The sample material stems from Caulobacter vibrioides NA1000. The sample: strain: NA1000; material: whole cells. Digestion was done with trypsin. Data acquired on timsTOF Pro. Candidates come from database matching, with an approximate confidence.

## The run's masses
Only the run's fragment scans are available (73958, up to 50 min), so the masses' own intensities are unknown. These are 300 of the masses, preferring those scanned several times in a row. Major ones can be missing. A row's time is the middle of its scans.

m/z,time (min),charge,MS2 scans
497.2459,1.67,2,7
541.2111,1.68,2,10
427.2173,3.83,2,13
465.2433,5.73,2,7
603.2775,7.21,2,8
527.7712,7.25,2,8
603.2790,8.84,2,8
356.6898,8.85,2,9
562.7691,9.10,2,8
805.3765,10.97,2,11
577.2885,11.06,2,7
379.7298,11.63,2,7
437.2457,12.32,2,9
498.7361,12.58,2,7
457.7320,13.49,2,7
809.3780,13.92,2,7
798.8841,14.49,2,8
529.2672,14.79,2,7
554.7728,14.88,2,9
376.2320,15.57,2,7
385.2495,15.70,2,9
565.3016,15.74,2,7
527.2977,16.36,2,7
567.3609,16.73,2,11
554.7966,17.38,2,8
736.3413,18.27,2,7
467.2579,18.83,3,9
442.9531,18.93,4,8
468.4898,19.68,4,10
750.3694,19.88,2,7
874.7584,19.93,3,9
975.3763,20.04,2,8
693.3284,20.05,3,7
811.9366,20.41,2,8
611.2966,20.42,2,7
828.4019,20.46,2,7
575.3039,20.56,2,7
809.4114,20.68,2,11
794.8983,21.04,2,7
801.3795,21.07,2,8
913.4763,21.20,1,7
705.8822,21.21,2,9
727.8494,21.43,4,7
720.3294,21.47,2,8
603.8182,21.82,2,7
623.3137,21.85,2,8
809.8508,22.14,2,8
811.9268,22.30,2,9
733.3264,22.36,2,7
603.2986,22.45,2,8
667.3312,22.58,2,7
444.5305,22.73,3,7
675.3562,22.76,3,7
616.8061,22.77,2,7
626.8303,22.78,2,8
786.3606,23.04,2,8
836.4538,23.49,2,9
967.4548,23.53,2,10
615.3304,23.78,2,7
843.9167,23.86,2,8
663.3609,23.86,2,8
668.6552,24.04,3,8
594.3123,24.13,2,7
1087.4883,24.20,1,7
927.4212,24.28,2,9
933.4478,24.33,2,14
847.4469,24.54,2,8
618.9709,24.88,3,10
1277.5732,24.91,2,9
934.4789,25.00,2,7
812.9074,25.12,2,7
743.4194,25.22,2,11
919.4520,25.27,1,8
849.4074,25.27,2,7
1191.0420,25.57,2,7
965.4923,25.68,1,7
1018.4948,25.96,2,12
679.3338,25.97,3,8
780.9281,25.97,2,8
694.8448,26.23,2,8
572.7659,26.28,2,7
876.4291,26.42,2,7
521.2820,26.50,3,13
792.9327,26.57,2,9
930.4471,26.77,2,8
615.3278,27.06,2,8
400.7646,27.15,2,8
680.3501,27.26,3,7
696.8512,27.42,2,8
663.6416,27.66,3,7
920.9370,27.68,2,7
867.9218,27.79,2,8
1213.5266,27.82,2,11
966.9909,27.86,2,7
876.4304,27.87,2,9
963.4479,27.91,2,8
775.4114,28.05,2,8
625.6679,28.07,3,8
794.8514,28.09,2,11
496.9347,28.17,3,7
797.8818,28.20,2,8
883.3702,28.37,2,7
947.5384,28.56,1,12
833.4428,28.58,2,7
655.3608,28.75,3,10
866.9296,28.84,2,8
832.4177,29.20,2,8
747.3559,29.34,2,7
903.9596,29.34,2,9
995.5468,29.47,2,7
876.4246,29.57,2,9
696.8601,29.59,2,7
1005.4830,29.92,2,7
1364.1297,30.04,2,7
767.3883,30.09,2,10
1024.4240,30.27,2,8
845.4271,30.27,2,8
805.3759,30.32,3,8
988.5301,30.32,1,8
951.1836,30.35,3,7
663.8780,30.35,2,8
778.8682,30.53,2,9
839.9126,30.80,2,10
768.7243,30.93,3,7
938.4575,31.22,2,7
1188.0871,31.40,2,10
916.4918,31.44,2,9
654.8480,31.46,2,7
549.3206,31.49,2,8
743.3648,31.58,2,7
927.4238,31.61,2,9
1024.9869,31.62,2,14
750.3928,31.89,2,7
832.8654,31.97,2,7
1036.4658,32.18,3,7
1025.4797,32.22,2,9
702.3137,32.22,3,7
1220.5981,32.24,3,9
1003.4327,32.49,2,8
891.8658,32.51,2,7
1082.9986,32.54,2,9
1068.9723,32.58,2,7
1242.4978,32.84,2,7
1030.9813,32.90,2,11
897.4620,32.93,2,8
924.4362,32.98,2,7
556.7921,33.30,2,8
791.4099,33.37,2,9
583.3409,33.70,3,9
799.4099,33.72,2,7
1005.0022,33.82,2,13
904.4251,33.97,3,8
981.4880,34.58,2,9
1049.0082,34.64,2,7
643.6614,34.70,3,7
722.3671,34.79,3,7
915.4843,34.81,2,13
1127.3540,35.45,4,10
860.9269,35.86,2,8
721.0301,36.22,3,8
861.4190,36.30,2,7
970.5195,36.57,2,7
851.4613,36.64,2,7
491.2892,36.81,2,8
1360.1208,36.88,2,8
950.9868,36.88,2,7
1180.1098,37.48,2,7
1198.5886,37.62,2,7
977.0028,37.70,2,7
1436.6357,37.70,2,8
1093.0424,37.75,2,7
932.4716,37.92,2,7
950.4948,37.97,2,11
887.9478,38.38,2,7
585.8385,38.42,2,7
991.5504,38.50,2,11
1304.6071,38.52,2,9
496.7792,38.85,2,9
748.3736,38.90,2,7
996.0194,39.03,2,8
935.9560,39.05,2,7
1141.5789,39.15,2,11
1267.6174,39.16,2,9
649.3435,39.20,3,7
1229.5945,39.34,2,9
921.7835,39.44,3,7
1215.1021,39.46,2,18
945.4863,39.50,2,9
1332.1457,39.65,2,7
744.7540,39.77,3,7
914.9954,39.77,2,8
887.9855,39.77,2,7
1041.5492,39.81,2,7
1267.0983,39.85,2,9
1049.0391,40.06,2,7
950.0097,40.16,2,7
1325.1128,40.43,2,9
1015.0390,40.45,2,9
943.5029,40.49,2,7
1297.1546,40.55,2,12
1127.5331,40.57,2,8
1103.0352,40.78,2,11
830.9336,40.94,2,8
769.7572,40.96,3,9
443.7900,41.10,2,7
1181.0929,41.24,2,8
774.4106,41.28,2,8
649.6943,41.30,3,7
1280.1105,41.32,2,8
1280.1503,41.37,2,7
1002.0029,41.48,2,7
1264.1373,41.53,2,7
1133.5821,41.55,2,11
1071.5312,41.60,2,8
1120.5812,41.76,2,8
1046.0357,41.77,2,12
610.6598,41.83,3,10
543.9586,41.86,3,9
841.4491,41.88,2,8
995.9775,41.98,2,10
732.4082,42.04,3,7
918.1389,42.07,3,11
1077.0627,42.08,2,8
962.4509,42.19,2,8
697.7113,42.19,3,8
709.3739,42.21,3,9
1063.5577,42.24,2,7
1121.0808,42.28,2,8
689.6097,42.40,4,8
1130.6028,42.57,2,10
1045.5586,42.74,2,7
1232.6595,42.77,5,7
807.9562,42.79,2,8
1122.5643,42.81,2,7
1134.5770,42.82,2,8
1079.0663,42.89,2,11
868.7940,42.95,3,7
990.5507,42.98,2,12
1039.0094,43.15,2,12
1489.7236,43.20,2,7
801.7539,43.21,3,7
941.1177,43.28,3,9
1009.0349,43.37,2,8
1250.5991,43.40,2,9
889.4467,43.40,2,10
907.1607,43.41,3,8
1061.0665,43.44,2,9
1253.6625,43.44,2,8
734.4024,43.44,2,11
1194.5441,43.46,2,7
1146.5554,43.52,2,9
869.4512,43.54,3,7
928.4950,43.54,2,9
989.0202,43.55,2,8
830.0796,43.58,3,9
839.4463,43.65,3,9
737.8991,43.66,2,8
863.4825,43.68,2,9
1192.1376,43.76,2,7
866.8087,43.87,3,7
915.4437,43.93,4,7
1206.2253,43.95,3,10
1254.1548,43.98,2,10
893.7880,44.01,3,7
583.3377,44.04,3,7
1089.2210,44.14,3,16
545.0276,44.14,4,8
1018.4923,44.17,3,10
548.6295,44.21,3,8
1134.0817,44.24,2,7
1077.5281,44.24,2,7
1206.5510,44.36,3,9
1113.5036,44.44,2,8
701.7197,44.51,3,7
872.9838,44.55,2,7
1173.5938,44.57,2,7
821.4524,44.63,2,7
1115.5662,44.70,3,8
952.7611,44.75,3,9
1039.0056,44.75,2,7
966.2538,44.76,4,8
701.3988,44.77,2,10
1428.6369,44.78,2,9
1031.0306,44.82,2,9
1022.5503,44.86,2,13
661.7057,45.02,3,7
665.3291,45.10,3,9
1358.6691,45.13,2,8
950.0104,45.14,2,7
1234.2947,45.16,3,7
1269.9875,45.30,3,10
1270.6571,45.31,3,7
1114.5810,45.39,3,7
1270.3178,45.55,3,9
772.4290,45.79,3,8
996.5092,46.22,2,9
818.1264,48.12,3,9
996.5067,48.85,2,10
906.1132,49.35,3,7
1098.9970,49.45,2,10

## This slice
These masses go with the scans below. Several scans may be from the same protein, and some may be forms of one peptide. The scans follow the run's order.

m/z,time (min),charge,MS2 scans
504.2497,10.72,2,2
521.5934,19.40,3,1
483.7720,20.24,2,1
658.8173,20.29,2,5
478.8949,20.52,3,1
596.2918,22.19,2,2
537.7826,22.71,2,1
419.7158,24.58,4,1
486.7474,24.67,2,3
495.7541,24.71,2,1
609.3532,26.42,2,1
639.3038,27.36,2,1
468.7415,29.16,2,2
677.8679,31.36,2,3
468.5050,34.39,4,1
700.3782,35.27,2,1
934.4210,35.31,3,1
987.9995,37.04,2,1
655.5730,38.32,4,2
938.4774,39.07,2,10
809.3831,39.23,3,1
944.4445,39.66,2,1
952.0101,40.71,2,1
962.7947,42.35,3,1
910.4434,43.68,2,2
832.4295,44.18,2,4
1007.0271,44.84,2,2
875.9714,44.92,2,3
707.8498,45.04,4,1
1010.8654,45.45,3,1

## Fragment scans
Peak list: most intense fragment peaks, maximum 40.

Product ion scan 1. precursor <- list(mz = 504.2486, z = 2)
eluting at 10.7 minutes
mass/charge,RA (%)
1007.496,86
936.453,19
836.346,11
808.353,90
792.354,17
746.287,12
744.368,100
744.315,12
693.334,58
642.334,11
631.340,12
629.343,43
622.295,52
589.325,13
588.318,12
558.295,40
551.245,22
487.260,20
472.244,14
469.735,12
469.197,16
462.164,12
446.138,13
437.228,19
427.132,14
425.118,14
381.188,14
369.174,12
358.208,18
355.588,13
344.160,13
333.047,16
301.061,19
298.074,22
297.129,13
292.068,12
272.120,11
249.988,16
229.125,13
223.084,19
Proposed peptides:
  AKDAATQM(ox)R - 99%
Peak annotations:
mz,ion
622.30,y5
693.33,y6
808.35,y7
936.45,y8
229.13,b5++
558.30,b6
487.26,y4-CH4SO
369.17,b4-NH3
1007.50,parent

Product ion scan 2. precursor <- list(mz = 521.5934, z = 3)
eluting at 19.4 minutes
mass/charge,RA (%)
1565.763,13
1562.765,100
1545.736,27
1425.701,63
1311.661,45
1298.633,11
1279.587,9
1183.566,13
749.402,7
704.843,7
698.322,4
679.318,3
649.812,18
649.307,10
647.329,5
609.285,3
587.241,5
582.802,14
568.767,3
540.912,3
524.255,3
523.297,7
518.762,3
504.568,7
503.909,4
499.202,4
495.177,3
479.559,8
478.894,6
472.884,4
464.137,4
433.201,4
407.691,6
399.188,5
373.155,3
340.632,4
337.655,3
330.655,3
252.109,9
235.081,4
Proposed peptides:
  HNFGMARPEGYRK - 99%
Peak annotations:
mz,ion
523.30,y4
582.80,y10++
1311.66,y11
1425.70,y12
252.11,b2
587.24,b5
407.69,b7++
647.33,y11-H2O++
704.84,y12-NH3++
235.08,b2-NH3
1562.77,parent

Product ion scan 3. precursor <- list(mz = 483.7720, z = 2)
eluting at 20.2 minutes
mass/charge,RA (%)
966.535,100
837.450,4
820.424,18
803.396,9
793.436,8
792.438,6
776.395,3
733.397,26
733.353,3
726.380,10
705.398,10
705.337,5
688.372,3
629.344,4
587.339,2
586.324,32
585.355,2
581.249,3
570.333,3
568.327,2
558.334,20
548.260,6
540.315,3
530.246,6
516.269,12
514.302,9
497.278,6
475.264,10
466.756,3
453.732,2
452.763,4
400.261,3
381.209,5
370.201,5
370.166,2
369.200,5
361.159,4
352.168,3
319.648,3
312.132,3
Proposed peptides:
  RTGLSAFSK - 90%
Peak annotations:
mz,ion
381.21,y3
586.32,b6
733.40,b7
820.42,b8
792.44,y8-H2O
497.28,b5-H2O
568.33,b6-H2O
803.40,b8-NH3
558.33,a6
475.26,parent-NH3++
966.54,parent

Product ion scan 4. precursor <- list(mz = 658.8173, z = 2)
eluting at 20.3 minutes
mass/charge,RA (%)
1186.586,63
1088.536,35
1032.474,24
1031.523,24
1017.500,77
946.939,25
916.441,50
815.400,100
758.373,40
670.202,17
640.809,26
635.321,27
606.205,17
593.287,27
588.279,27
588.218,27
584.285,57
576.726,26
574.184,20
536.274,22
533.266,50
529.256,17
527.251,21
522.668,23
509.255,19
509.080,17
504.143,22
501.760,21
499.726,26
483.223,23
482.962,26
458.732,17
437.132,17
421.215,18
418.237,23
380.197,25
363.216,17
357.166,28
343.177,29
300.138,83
Proposed peptides:
  MPATTGPQDVSGR - 99%
Peak annotations:
mz,ion
418.24,y4
533.27,y5
758.37,y7
815.40,y8
916.44,y9
458.73,y9++
1017.50,y10
509.26,y10++
1088.54,y11
593.29,y12++
300.14,b3
584.29,y12-H2O++

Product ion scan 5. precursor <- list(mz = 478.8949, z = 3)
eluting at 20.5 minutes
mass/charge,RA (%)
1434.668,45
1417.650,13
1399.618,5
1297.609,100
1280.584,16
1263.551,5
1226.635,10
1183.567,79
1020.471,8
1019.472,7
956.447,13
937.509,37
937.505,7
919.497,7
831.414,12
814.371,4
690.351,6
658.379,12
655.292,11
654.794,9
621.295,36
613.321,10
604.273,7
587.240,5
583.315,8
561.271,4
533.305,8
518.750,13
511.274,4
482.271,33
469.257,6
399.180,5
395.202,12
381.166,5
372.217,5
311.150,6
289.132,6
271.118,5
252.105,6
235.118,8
Against scan 2, this peptide measures about 128.10 Da lighter. The peaks in common include scan 2's b2 and b5. Moved by the same mass, divided by the ion's charge: scan 2's y4 to 395.20 (y3 here), y10++ to 518.75 (y9++ here), y11 to 1183.57 (y10 here), y12 to 1297.61 (y11 here).
Proposed peptides:
  HNFGMARPEGYR - 99%
Peak annotations:
mz,ion
395.20,y3
621.30,y5
311.15,y5++
518.75,y9++
1183.57,y10
1297.61,y11
252.11,b2
399.18,b3
587.24,b5
814.37,b7
604.27,y5-NH3
831.41,y7-NH3
1019.47,y9-NH3
1280.58,y11-NH3
381.17,b3-H2O
1434.67,parent
1020.47,y9-NH3 isotope

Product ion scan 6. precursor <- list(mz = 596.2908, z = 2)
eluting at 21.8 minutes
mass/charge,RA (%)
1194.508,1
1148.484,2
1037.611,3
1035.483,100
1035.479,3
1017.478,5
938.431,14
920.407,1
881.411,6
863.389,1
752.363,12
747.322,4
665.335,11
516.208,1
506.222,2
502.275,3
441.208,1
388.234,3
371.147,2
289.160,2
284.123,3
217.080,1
Proposed peptides:
  GVPGESYNVGGR - 99%
Peak annotations:
mz,ion
289.16,y3
388.23,y4
502.28,y5
665.34,y6
752.36,y7
881.41,y8
441.21,y8++
938.43,y9
1035.48,y10
1017.48,b11
863.39,y8-H2O
920.41,y9-H2O
217.08,int(ES)
284.12,int(PGE)

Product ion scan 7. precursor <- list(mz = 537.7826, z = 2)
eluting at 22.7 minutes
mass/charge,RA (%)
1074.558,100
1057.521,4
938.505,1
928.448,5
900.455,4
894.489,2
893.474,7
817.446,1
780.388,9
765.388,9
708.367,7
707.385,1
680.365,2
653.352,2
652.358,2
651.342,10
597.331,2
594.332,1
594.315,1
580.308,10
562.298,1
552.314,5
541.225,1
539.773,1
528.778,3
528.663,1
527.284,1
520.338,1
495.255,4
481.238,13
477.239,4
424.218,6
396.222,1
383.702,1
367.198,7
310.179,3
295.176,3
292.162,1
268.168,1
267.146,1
Proposed peptides: no peptide assigned

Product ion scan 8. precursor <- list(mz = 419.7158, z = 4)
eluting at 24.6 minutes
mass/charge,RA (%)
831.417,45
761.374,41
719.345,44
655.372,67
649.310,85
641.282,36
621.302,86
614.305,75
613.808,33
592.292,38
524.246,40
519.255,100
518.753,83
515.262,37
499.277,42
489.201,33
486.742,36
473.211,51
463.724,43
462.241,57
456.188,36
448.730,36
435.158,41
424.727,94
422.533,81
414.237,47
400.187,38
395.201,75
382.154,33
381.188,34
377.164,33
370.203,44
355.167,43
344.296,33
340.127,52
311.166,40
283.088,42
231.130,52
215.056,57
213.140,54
Compared with scan 5, the neutral mass is about 241.17 Da heavier. Shared peaks include that scan's y3, y5 and y9++.
Proposed peptides:
  LKHNFGMARPEGYR - 99%
Peak annotations:
mz,ion
395.20,y3
524.25,y4
621.30,y5
424.73,y7++
518.75,y9++
592.29,y10++
649.31,y11++
831.42,y7-NH3
519.26,y9++ isotope

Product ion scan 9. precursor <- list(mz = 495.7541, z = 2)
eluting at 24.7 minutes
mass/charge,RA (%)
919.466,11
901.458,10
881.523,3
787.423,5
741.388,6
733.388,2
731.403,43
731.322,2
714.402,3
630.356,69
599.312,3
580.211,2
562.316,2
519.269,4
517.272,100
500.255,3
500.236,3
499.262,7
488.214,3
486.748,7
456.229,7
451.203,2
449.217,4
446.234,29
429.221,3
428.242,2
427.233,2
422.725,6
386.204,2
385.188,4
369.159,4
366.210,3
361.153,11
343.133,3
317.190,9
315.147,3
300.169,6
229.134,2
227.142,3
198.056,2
Proposed peptides:
  AGMTLAEAAR - 99%
Peak annotations:
mz,ion
317.19,y3
446.23,y4
517.27,y5
630.36,y6
731.40,y7
919.47,y9
361.15,b4
300.17,y3-NH3
499.26,y5-H2O
422.73,y8-H2O++
901.46,y9-H2O
456.23,b5-H2O
486.75,parent-H2O++

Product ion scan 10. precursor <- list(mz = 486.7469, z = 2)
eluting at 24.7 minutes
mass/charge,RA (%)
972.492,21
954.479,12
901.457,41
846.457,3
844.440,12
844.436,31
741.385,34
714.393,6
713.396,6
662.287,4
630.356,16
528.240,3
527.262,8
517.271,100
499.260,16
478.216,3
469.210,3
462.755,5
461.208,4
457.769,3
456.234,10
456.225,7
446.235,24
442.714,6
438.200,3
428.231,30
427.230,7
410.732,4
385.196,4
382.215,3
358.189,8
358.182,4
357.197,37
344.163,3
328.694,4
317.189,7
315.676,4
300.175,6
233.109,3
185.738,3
Compared with scan 9, this peptide measures about 18.01 Da lighter. Recurring here: that scan's y3, y4, y5 and y6. Moved by the same mass: that scan's y7 to 713.40, y9 to 901.46.
Proposed peptides:
  AGMT(-h2o)LAEAAR - 90%
Peak annotations:
mz,ion
317.19,y3
446.24,y4
517.27,y5
630.36,y6
315.68,y6++
713.40,y7
357.20,y7++
844.44,y8
901.46,y9
456.23,b5
527.26,b6
428.23,y4-H2O
499.26,y5-H2O
442.71,y9-NH3++
972.49,parent

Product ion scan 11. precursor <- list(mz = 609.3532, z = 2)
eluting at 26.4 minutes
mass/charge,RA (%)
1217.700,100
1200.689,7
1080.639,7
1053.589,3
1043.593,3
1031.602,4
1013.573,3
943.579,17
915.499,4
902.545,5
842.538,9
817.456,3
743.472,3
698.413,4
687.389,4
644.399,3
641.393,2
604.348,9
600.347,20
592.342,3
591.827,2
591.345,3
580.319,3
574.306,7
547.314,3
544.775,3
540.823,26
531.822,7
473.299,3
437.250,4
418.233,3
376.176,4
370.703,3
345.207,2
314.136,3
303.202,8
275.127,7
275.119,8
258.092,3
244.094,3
Proposed peptides: no reliable match

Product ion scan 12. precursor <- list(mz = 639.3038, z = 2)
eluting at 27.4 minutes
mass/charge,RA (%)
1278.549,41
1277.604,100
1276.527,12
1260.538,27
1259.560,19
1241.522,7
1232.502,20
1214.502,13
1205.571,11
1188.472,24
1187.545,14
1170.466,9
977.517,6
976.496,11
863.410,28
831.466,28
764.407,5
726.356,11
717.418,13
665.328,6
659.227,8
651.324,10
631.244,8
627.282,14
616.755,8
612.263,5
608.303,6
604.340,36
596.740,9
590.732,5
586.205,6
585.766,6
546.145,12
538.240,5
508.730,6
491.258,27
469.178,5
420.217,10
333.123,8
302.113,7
Proposed peptides:
  DWLHVEDHAR - 90%
Peak annotations:
mz,ion
627.28,y5
726.36,y6
863.41,y7
976.50,y8
302.11,b2
651.32,b5
1277.60,parent
Probable second peptide in the scan: DDAM(ox)NLIASSAR (2+, m/z 640.30): y4 420.22, y5 491.26, y6 604.34, y8 831.47

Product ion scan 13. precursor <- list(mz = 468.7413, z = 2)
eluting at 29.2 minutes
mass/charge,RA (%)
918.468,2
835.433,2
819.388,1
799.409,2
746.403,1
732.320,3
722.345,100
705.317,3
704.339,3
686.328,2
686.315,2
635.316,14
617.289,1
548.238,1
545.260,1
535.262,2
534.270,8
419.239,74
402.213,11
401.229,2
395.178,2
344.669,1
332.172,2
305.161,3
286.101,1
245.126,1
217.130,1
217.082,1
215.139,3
Proposed peptides:
  TLSTDPFR - 99%
Peak annotations:
mz,ion
419.24,y3
534.27,y4
635.32,y5
722.35,y6
835.43,y7
215.14,b2
305.16,y2-NH3
401.23,y3-H2O
402.21,y3-NH3
704.34,y6-H2O
705.32,y6-NH3
217.08,int(TD)
245.13,int(PF)

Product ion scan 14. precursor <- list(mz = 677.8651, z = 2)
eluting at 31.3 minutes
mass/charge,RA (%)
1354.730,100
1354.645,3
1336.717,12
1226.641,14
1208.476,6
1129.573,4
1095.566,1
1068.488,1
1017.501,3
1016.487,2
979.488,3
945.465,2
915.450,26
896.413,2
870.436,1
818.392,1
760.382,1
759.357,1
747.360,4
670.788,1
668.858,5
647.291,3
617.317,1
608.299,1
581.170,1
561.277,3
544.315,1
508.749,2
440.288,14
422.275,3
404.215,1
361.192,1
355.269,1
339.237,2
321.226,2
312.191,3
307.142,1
Proposed peptides:
  KPLTPAWASPMR - 99%
Peak annotations:
mz,ion
561.28,y5
747.36,y6
818.39,y7
915.45,y8
1016.49,y9
508.75,y9++
1129.57,y10
1226.64,y11
339.24,b3
440.29,b4
321.23,b3-H2O
422.28,b4-H2O
668.86,parent-H2O++
1354.73,parent
312.19,int(PLT)

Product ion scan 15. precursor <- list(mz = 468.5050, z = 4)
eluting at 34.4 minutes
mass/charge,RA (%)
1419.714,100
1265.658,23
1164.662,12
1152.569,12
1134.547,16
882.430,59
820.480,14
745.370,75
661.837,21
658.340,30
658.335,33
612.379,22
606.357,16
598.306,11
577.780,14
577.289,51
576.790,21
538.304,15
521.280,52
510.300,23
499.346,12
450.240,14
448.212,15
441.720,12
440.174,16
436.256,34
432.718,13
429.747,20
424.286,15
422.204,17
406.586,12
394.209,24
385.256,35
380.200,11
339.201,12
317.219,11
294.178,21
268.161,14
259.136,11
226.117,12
Proposed peptides:
  LGPALPGLGNVHSHAFQR - 99%
Peak annotations:
mz,ion
450.24,y3
521.28,y4
658.34,y5
745.37,y6
882.43,y7
441.72,y7++
1152.57,y10
576.79,y10++
1265.66,y11
661.84,y12++
1419.71,y13
268.16,b3
339.20,b4
606.36,b7
432.72,y7-H2O++
1134.55,y10-H2O
226.12,int(GPA)
436.26,int(PALPG)

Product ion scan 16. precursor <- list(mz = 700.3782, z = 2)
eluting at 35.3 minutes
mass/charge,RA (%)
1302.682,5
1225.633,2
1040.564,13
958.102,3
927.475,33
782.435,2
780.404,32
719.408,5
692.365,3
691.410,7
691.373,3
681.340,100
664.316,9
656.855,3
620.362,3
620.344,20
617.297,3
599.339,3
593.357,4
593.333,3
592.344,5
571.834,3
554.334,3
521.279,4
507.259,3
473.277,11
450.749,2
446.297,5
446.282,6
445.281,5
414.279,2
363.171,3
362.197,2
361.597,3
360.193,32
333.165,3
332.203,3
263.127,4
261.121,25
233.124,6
Proposed peptides:
  PYVLFVPGGSAHR - 99%
Peak annotations:
mz,ion
681.34,y7
780.40,y8
927.48,y9
1040.56,y10
1302.68,y12
261.12,b2
360.19,b3
473.28,b4
620.34,b5
719.41,b6
1225.63,b12
664.32,y7-NH3
233.12,a2
332.20,a3
445.28,a4
592.34,a5
691.41,a6
691.37,parent-H2O++

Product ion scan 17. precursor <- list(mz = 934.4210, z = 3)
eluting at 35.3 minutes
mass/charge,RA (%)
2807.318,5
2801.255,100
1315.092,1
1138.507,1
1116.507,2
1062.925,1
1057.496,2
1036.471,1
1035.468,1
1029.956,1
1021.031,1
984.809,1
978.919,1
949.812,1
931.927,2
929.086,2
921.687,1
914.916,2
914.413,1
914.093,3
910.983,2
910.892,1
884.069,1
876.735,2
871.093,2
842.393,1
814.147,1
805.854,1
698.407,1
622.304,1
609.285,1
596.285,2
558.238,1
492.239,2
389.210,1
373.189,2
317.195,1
Proposed peptides:
  VGEFHYLHHAPDGGFYDNPAEMAAR - 90%
Peak annotations:
mz,ion
317.20,y3
373.19,y7++
805.85,y15++
1116.51,y20++
492.24,b8++
596.29,b10++
914.41,b16++
842.39,y8-NH3
2801.26,parent
914.92,b16++ isotope

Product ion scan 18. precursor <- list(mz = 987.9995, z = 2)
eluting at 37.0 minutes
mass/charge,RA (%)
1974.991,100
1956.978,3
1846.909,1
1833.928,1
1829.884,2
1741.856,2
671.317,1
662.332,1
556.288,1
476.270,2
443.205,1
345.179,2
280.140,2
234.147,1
Proposed peptides:
  AAHYLDFERPIADLESK - 90%
Peak annotations:
mz,ion
234.15,y2
476.27,y4
662.33,y6
280.14,b3
443.21,b4
556.29,b5
671.32,b6
1741.86,b15
345.18,y3-H2O
1974.99,parent

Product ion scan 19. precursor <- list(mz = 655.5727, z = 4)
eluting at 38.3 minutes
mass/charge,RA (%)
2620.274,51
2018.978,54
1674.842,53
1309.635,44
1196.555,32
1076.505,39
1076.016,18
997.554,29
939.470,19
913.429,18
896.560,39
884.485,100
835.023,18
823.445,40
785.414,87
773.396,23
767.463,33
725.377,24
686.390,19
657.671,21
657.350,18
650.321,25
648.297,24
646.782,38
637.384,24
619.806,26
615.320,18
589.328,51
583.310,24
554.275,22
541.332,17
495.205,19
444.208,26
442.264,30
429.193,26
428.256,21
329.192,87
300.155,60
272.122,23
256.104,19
Proposed peptides:
  VAEAVMAAMAEPHIYPDPHSDVLR - 90%
Peak annotations:
mz,ion
589.33,y5
823.45,y7
773.40,y13++
1674.84,y14
2018.98,y18
300.16,b3
272.12,int(AEA)

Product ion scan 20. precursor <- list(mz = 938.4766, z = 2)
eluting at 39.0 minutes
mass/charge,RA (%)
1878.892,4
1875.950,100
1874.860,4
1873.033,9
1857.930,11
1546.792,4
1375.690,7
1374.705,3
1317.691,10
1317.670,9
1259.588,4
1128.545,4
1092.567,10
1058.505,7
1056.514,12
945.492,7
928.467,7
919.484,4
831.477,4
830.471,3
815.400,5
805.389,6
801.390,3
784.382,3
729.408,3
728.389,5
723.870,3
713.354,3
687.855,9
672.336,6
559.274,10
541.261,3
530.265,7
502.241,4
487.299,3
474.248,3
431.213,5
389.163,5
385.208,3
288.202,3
Proposed peptides:
  LSETAGPGAFDTEIQALR - 99%
Peak annotations:
mz,ion
288.20,y2
487.30,y4
830.47,y7
945.49,y8
1092.57,y9
1317.67,y12
1374.71,y13
687.86,y13++
1546.79,y15
431.21,b4
502.24,b5
559.27,b6
713.35,b8
784.38,b9
928.47,y8-NH3
541.26,b6-H2O
1875.95,parent

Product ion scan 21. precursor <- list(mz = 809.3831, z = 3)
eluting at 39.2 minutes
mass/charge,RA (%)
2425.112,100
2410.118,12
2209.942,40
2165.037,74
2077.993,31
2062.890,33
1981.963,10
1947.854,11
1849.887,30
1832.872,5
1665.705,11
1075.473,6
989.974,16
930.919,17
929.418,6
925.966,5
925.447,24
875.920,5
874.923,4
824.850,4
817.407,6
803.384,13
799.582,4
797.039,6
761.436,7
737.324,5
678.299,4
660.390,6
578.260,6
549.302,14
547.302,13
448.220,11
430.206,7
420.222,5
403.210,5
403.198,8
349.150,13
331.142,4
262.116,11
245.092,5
Proposed peptides:
  FNSVETDGRPDDFGQTLAMIGR - 90%
Peak annotations:
mz,ion
547.30,y5
660.39,y6
761.44,y7
817.41,y15++
874.92,y16++
1849.89,y17
925.45,y17++
989.97,y18++
2077.99,y19
2165.04,y20
262.12,b2
349.15,b3
448.22,b4
678.30,b6
1665.71,b15
1832.87,y17-NH3
245.09,b2-NH3
331.14,b3-H2O
430.21,b4-H2O
824.85,b15-NH3++
420.22,a4
803.38,parent-H2O+++

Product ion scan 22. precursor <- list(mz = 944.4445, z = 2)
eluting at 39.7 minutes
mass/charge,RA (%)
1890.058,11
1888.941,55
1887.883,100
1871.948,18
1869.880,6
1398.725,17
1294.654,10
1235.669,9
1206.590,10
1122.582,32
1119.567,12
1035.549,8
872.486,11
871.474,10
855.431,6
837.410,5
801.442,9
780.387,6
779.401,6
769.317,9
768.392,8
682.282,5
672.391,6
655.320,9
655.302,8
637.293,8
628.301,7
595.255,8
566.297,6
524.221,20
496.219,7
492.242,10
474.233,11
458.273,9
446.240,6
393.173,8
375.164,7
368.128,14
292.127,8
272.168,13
Proposed peptides:
  M(ox)GYGVASSPELVDYLDR - 90%
Peak annotations:
mz,ion
566.30,y4
780.39,y6
1119.57,y9
1206.59,y10
368.13,b3
524.22,b5
595.26,b6
682.28,b7
769.32,b8
496.22,a5
1887.88,parent

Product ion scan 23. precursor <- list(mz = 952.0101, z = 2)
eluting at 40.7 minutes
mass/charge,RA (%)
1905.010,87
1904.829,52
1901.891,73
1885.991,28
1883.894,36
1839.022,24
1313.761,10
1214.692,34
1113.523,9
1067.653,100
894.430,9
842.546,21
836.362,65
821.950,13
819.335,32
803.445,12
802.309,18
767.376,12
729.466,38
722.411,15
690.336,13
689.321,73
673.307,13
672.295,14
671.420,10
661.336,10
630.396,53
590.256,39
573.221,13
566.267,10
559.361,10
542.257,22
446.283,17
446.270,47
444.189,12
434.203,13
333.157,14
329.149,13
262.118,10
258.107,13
Proposed peptides:
  FNAEQVM(ox)PQIVALGITR - 99%
Peak annotations:
mz,ion
446.27,y4
559.36,y5
630.40,y6
729.47,y7
842.55,y8
1067.65,y10
1214.69,y11
1313.76,y12
262.12,b2
333.16,b3
590.26,b5
689.32,b6
836.36,b7
444.19,b4-H2O
573.22,b5-NH3
672.30,b6-NH3
819.34,b7-NH3
258.11,int(EQ)

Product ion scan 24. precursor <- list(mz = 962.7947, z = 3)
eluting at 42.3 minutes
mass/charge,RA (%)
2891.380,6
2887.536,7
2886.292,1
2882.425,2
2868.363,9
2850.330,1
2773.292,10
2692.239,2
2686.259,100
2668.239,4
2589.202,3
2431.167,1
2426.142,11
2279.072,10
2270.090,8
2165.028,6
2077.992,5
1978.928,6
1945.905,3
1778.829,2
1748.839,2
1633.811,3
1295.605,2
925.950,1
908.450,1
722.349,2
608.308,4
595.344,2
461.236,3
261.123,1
Against scan 21, the neutral mass is about 460.23 Da heavier. Shared peaks include scan 21's y19 and y20. Moved by the same mass: that scan's b2 to 722.35 (b6 here), b4 to 908.45 (b8 here).
Proposed peptides:
  LSPYFNSVETDGRPDDFGQTLAMIGR - 90%
Peak annotations:
mz,ion
1633.81,y15
1748.84,y16
1978.93,y18
2077.99,y19
2165.03,y20
2279.07,y21
2426.14,y22
2589.20,y23
2686.26,y24
2773.29,y25
461.24,b4
608.31,b5
722.35,b6
908.45,b8
2668.24,y24-H2O
261.12,int(PY)

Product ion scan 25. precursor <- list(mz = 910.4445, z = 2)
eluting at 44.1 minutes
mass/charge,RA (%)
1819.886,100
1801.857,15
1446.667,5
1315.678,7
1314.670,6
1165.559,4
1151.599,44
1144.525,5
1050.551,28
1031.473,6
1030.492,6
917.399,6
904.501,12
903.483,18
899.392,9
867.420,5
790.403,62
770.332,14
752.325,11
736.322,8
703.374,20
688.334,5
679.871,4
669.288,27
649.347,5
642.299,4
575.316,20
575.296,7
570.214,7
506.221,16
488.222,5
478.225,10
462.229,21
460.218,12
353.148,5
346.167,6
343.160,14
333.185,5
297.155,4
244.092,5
Proposed peptides:
  VGADYYTFISQLETGR - 99%
Peak annotations:
mz,ion
333.19,y3
462.23,y4
575.32,y5
703.37,y6
790.40,y7
903.48,y8
1050.55,y9
1151.60,y10
1314.67,y11
343.16,b4
506.22,b5
669.29,b6
770.33,b7
917.40,b8
1030.49,b9
752.33,b7-H2O
899.39,b8-H2O
478.23,a5
1819.89,parent
244.09,int(GAD)
1315.68,y11 isotope

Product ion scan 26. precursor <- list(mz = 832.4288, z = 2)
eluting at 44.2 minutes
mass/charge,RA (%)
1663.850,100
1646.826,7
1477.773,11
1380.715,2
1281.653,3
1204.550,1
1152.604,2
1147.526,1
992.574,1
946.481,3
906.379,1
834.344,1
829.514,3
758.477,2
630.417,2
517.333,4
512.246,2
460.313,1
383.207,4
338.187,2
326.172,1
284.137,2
Proposed peptides:
  WPVEC(cam)YAQLGSLLK - 99%
Peak annotations:
mz,ion
460.31,y4
517.33,y5
630.42,y6
758.48,y7
829.51,y8
992.57,y9
1152.60,y10
1281.65,y11
1380.72,y12
1477.77,y13
284.14,b2
383.21,b3
512.25,b4
906.38,b7
1147.53,b9
1204.55,b10
1663.85,parent
326.17,int(PVE)

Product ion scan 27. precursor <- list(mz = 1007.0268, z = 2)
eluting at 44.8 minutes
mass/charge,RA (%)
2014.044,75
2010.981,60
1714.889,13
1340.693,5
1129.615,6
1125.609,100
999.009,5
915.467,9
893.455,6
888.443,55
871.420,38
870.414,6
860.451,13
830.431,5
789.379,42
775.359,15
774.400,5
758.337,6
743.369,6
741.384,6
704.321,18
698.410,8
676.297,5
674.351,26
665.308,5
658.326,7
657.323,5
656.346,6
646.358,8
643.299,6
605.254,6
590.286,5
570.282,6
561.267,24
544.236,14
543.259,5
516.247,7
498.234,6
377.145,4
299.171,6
Proposed peptides:
  LANFDIDVPAVC(cam)AAAALGPK - 90%
Peak annotations:
mz,ion
1125.61,y12
1714.89,y17
299.17,b3
561.27,b5
674.35,b6
789.38,b7
888.44,b8
543.26,b5-H2O
544.24,b5-NH3
656.35,b6-H2O
657.32,b6-NH3
871.42,b8-NH3
646.36,a6
860.45,a8
377.15,int(NFD)

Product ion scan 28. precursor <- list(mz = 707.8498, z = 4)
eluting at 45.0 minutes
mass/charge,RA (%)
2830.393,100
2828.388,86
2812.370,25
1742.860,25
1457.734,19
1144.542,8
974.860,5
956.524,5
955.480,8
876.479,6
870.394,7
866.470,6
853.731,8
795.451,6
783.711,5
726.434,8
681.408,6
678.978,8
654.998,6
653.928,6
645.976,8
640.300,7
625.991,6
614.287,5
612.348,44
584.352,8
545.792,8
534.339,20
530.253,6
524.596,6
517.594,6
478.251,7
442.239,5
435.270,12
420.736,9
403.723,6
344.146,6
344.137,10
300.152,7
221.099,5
Proposed peptides:
  GRVEAVLDDMGVEHTESHANFVFLR - 90%
Peak annotations:
mz,ion
435.27,y3
534.34,y4
681.41,y5
795.45,y6
545.79,y9++
1457.73,y12
1742.86,y15
442.24,b4
612.35,b6
420.74,b8++
955.48,b9
478.25,b9++
584.35,a6
2828.39,parent
300.15,int(VEA)
344.15,int(LDD)

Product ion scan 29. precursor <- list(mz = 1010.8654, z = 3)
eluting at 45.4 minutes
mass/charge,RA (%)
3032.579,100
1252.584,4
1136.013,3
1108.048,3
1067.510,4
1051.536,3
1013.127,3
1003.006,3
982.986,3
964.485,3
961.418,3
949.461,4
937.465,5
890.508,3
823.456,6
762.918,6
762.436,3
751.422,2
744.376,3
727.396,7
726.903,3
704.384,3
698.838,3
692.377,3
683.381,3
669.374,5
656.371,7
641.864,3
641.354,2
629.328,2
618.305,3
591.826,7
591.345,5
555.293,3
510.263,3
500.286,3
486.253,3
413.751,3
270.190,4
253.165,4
Proposed peptides:
  IRPPFNVTAVSQAAALAAWEDQDYLKR - 60%
  anything else - 40%
Peak annotations:
mz,ion
937.47,y7
1252.58,y9
270.19,b2
591.83,b11++
253.17,b2-NH3

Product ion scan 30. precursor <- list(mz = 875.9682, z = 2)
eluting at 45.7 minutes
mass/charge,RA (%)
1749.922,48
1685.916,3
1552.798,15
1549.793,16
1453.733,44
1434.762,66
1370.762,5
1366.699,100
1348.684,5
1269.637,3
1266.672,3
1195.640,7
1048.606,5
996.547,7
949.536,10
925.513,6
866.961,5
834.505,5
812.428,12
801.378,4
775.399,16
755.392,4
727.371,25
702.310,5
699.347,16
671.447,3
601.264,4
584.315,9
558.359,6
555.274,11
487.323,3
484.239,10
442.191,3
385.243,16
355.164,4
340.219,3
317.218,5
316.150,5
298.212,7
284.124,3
Proposed peptides:
  VVVSPGSEALIDYVFR - 99%
Peak annotations:
mz,ion
584.32,y4
699.35,y5
812.43,y6
925.51,y7
996.55,y8
1269.64,y11
1366.70,y12
1453.73,y13
727.37,y13++
1552.80,y14
298.21,b3
385.24,b4
755.39,b8
1348.68,y12-H2O
866.96,parent-H2O++
442.19,int(PGSEA)
Probable second peptide in the scan: SLDPAAM(ox)VDYLAGLVAK (2+, m/z 875.46): b3 316.15, y3 317.22, b5 484.24, y5 487.32, b6 555.27, y6 558.36, y7 671.45, b7 702.31, b8 801.38, y8 834.51, y9 949.54, y10 1048.61, y11 1195.64, y12 1266.67, y14 1434.76, y15 1549.79

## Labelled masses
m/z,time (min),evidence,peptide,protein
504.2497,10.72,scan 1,AKDAATQM(ox)R,accA
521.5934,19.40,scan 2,HNFGMARPEGYRK,accA
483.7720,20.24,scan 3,RTGLSAFSK,hisC2
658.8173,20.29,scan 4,MPATTGPQDVSGR,uppS
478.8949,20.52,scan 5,HNFGMARPEGYR,accA
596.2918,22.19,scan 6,GVPGESYNVGGR,rfbB
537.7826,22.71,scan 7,not assigned,-
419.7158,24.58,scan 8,LKHNFGMARPEGYR,accA
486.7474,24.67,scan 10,AGMT(-h2o)LAEAAR,hisC2
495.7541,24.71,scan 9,AGMTLAEAAR,hisC2
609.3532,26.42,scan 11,not assigned,-
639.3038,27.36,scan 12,DWLHVEDHAR,rfbB
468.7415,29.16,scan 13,TLSTDPFR,Organic solvent resistance transport system permease (A0A0H3CEF2)
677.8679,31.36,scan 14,KPLTPAWASPMR,hisC2
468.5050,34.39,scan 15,LGPALPGLGNVHSHAFQR,N-formimino-L-glutamate deiminase (A0A0H3C6Y1)
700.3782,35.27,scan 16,PYVLFVPGGSAHR,ADP-heptose--LPS heptosyltransferase (A0A0H3C7B3)
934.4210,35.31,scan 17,VGEFHYLHHAPDGGFYDNPAEMAAR,N-formimino-L-glutamate deiminase (A0A0H3C6Y1)
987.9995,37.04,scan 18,AAHYLDFERPIADLESK,accA
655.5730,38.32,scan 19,VAEAVMAAMAEPHIYPDPHSDVLR,hisC2
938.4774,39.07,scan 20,LSETAGPGAFDTEIQALR,accA
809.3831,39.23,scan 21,FNSVETDGRPDDFGQTLAMIGR,ADP-heptose--LPS heptosyltransferase (A0A0H3C7B3)
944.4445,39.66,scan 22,M(ox)GYGVASSPELVDYLDR,hisC2
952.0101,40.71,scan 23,FNAEQVM(ox)PQIVALGITR,Organic solvent resistance transport system permease (A0A0H3CEF2)
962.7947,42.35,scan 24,LSPYFNSVETDGRPDDFGQTLAMIGR,ADP-heptose--LPS heptosyltransferase (A0A0H3C7B3)
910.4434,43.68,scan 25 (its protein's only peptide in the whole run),VGADYYTFISQLETGR,Helix-turn-helix transcriptional regulator (A0A0H3C777) (rests on one peptide)
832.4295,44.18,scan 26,WPVEC(cam)YAQLGSLLK,ADP-heptose--LPS heptosyltransferase (A0A0H3C7B3)
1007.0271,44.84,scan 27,LANFDIDVPAVC(cam)AAAALGPK,hisC2
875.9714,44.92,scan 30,VVVSPGSEALIDYVFR,hisC2
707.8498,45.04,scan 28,GRVEAVLDDMGVEHTESHANFVFLR,hisC2
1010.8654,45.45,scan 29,IRPPFNVTAVSQAAALAAWEDQDYLKR (uncertain),"hisC2, if the peptide is right"

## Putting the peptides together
- Scans 1, 2, 5, 8, 18 and 20: 6 peptides of Acetyl-coenzyme A carboxylase carboxyl transferase subunit alpha (accA, B8H2N7). These scans cover residues 2-18, 25-42, 126-140 and 242-250 of its 320 residues.
- Scans 3, 9, 10, 14, 19, 22, 27, 28 and 30: 8 peptides of Histidinol-phosphate aminotransferase 2 (hisC2, Q9A5B6). These scans cover residues 12-23, 34-52, 66-89, 103-118, 154-173, 249-265 and 302-326 of its 378 residues. Scan 29 may belong here too.
- Scans 6 and 12: 2 peptides of dTDP-glucose 4,6-dehydratase (rfbB, A0A0H3CDX1). These scans cover residues 228-237 and 246-257 of its 356 residues.
- Scans 13 and 23: 2 peptides of Organic solvent resistance transport system permease (CCNA_03809, A0A0H3CEF2). These scans cover residues 90-106 and 143-150 of its 269 residues.
- Scans 15 and 17: 2 peptides of N-formimino-L-glutamate deiminase (CCNA_01012, A0A0H3C6Y1). These scans cover residues 53-70 and 124-148 of its 459 residues.
- Scans 16, 21, 24 and 26: 4 peptides of ADP-heptose--LPS heptosyltransferase (CCNA_01103, A0A0H3C7B3). These scans cover residues 52-77, 180-192 and 197-210 of its 323 residues.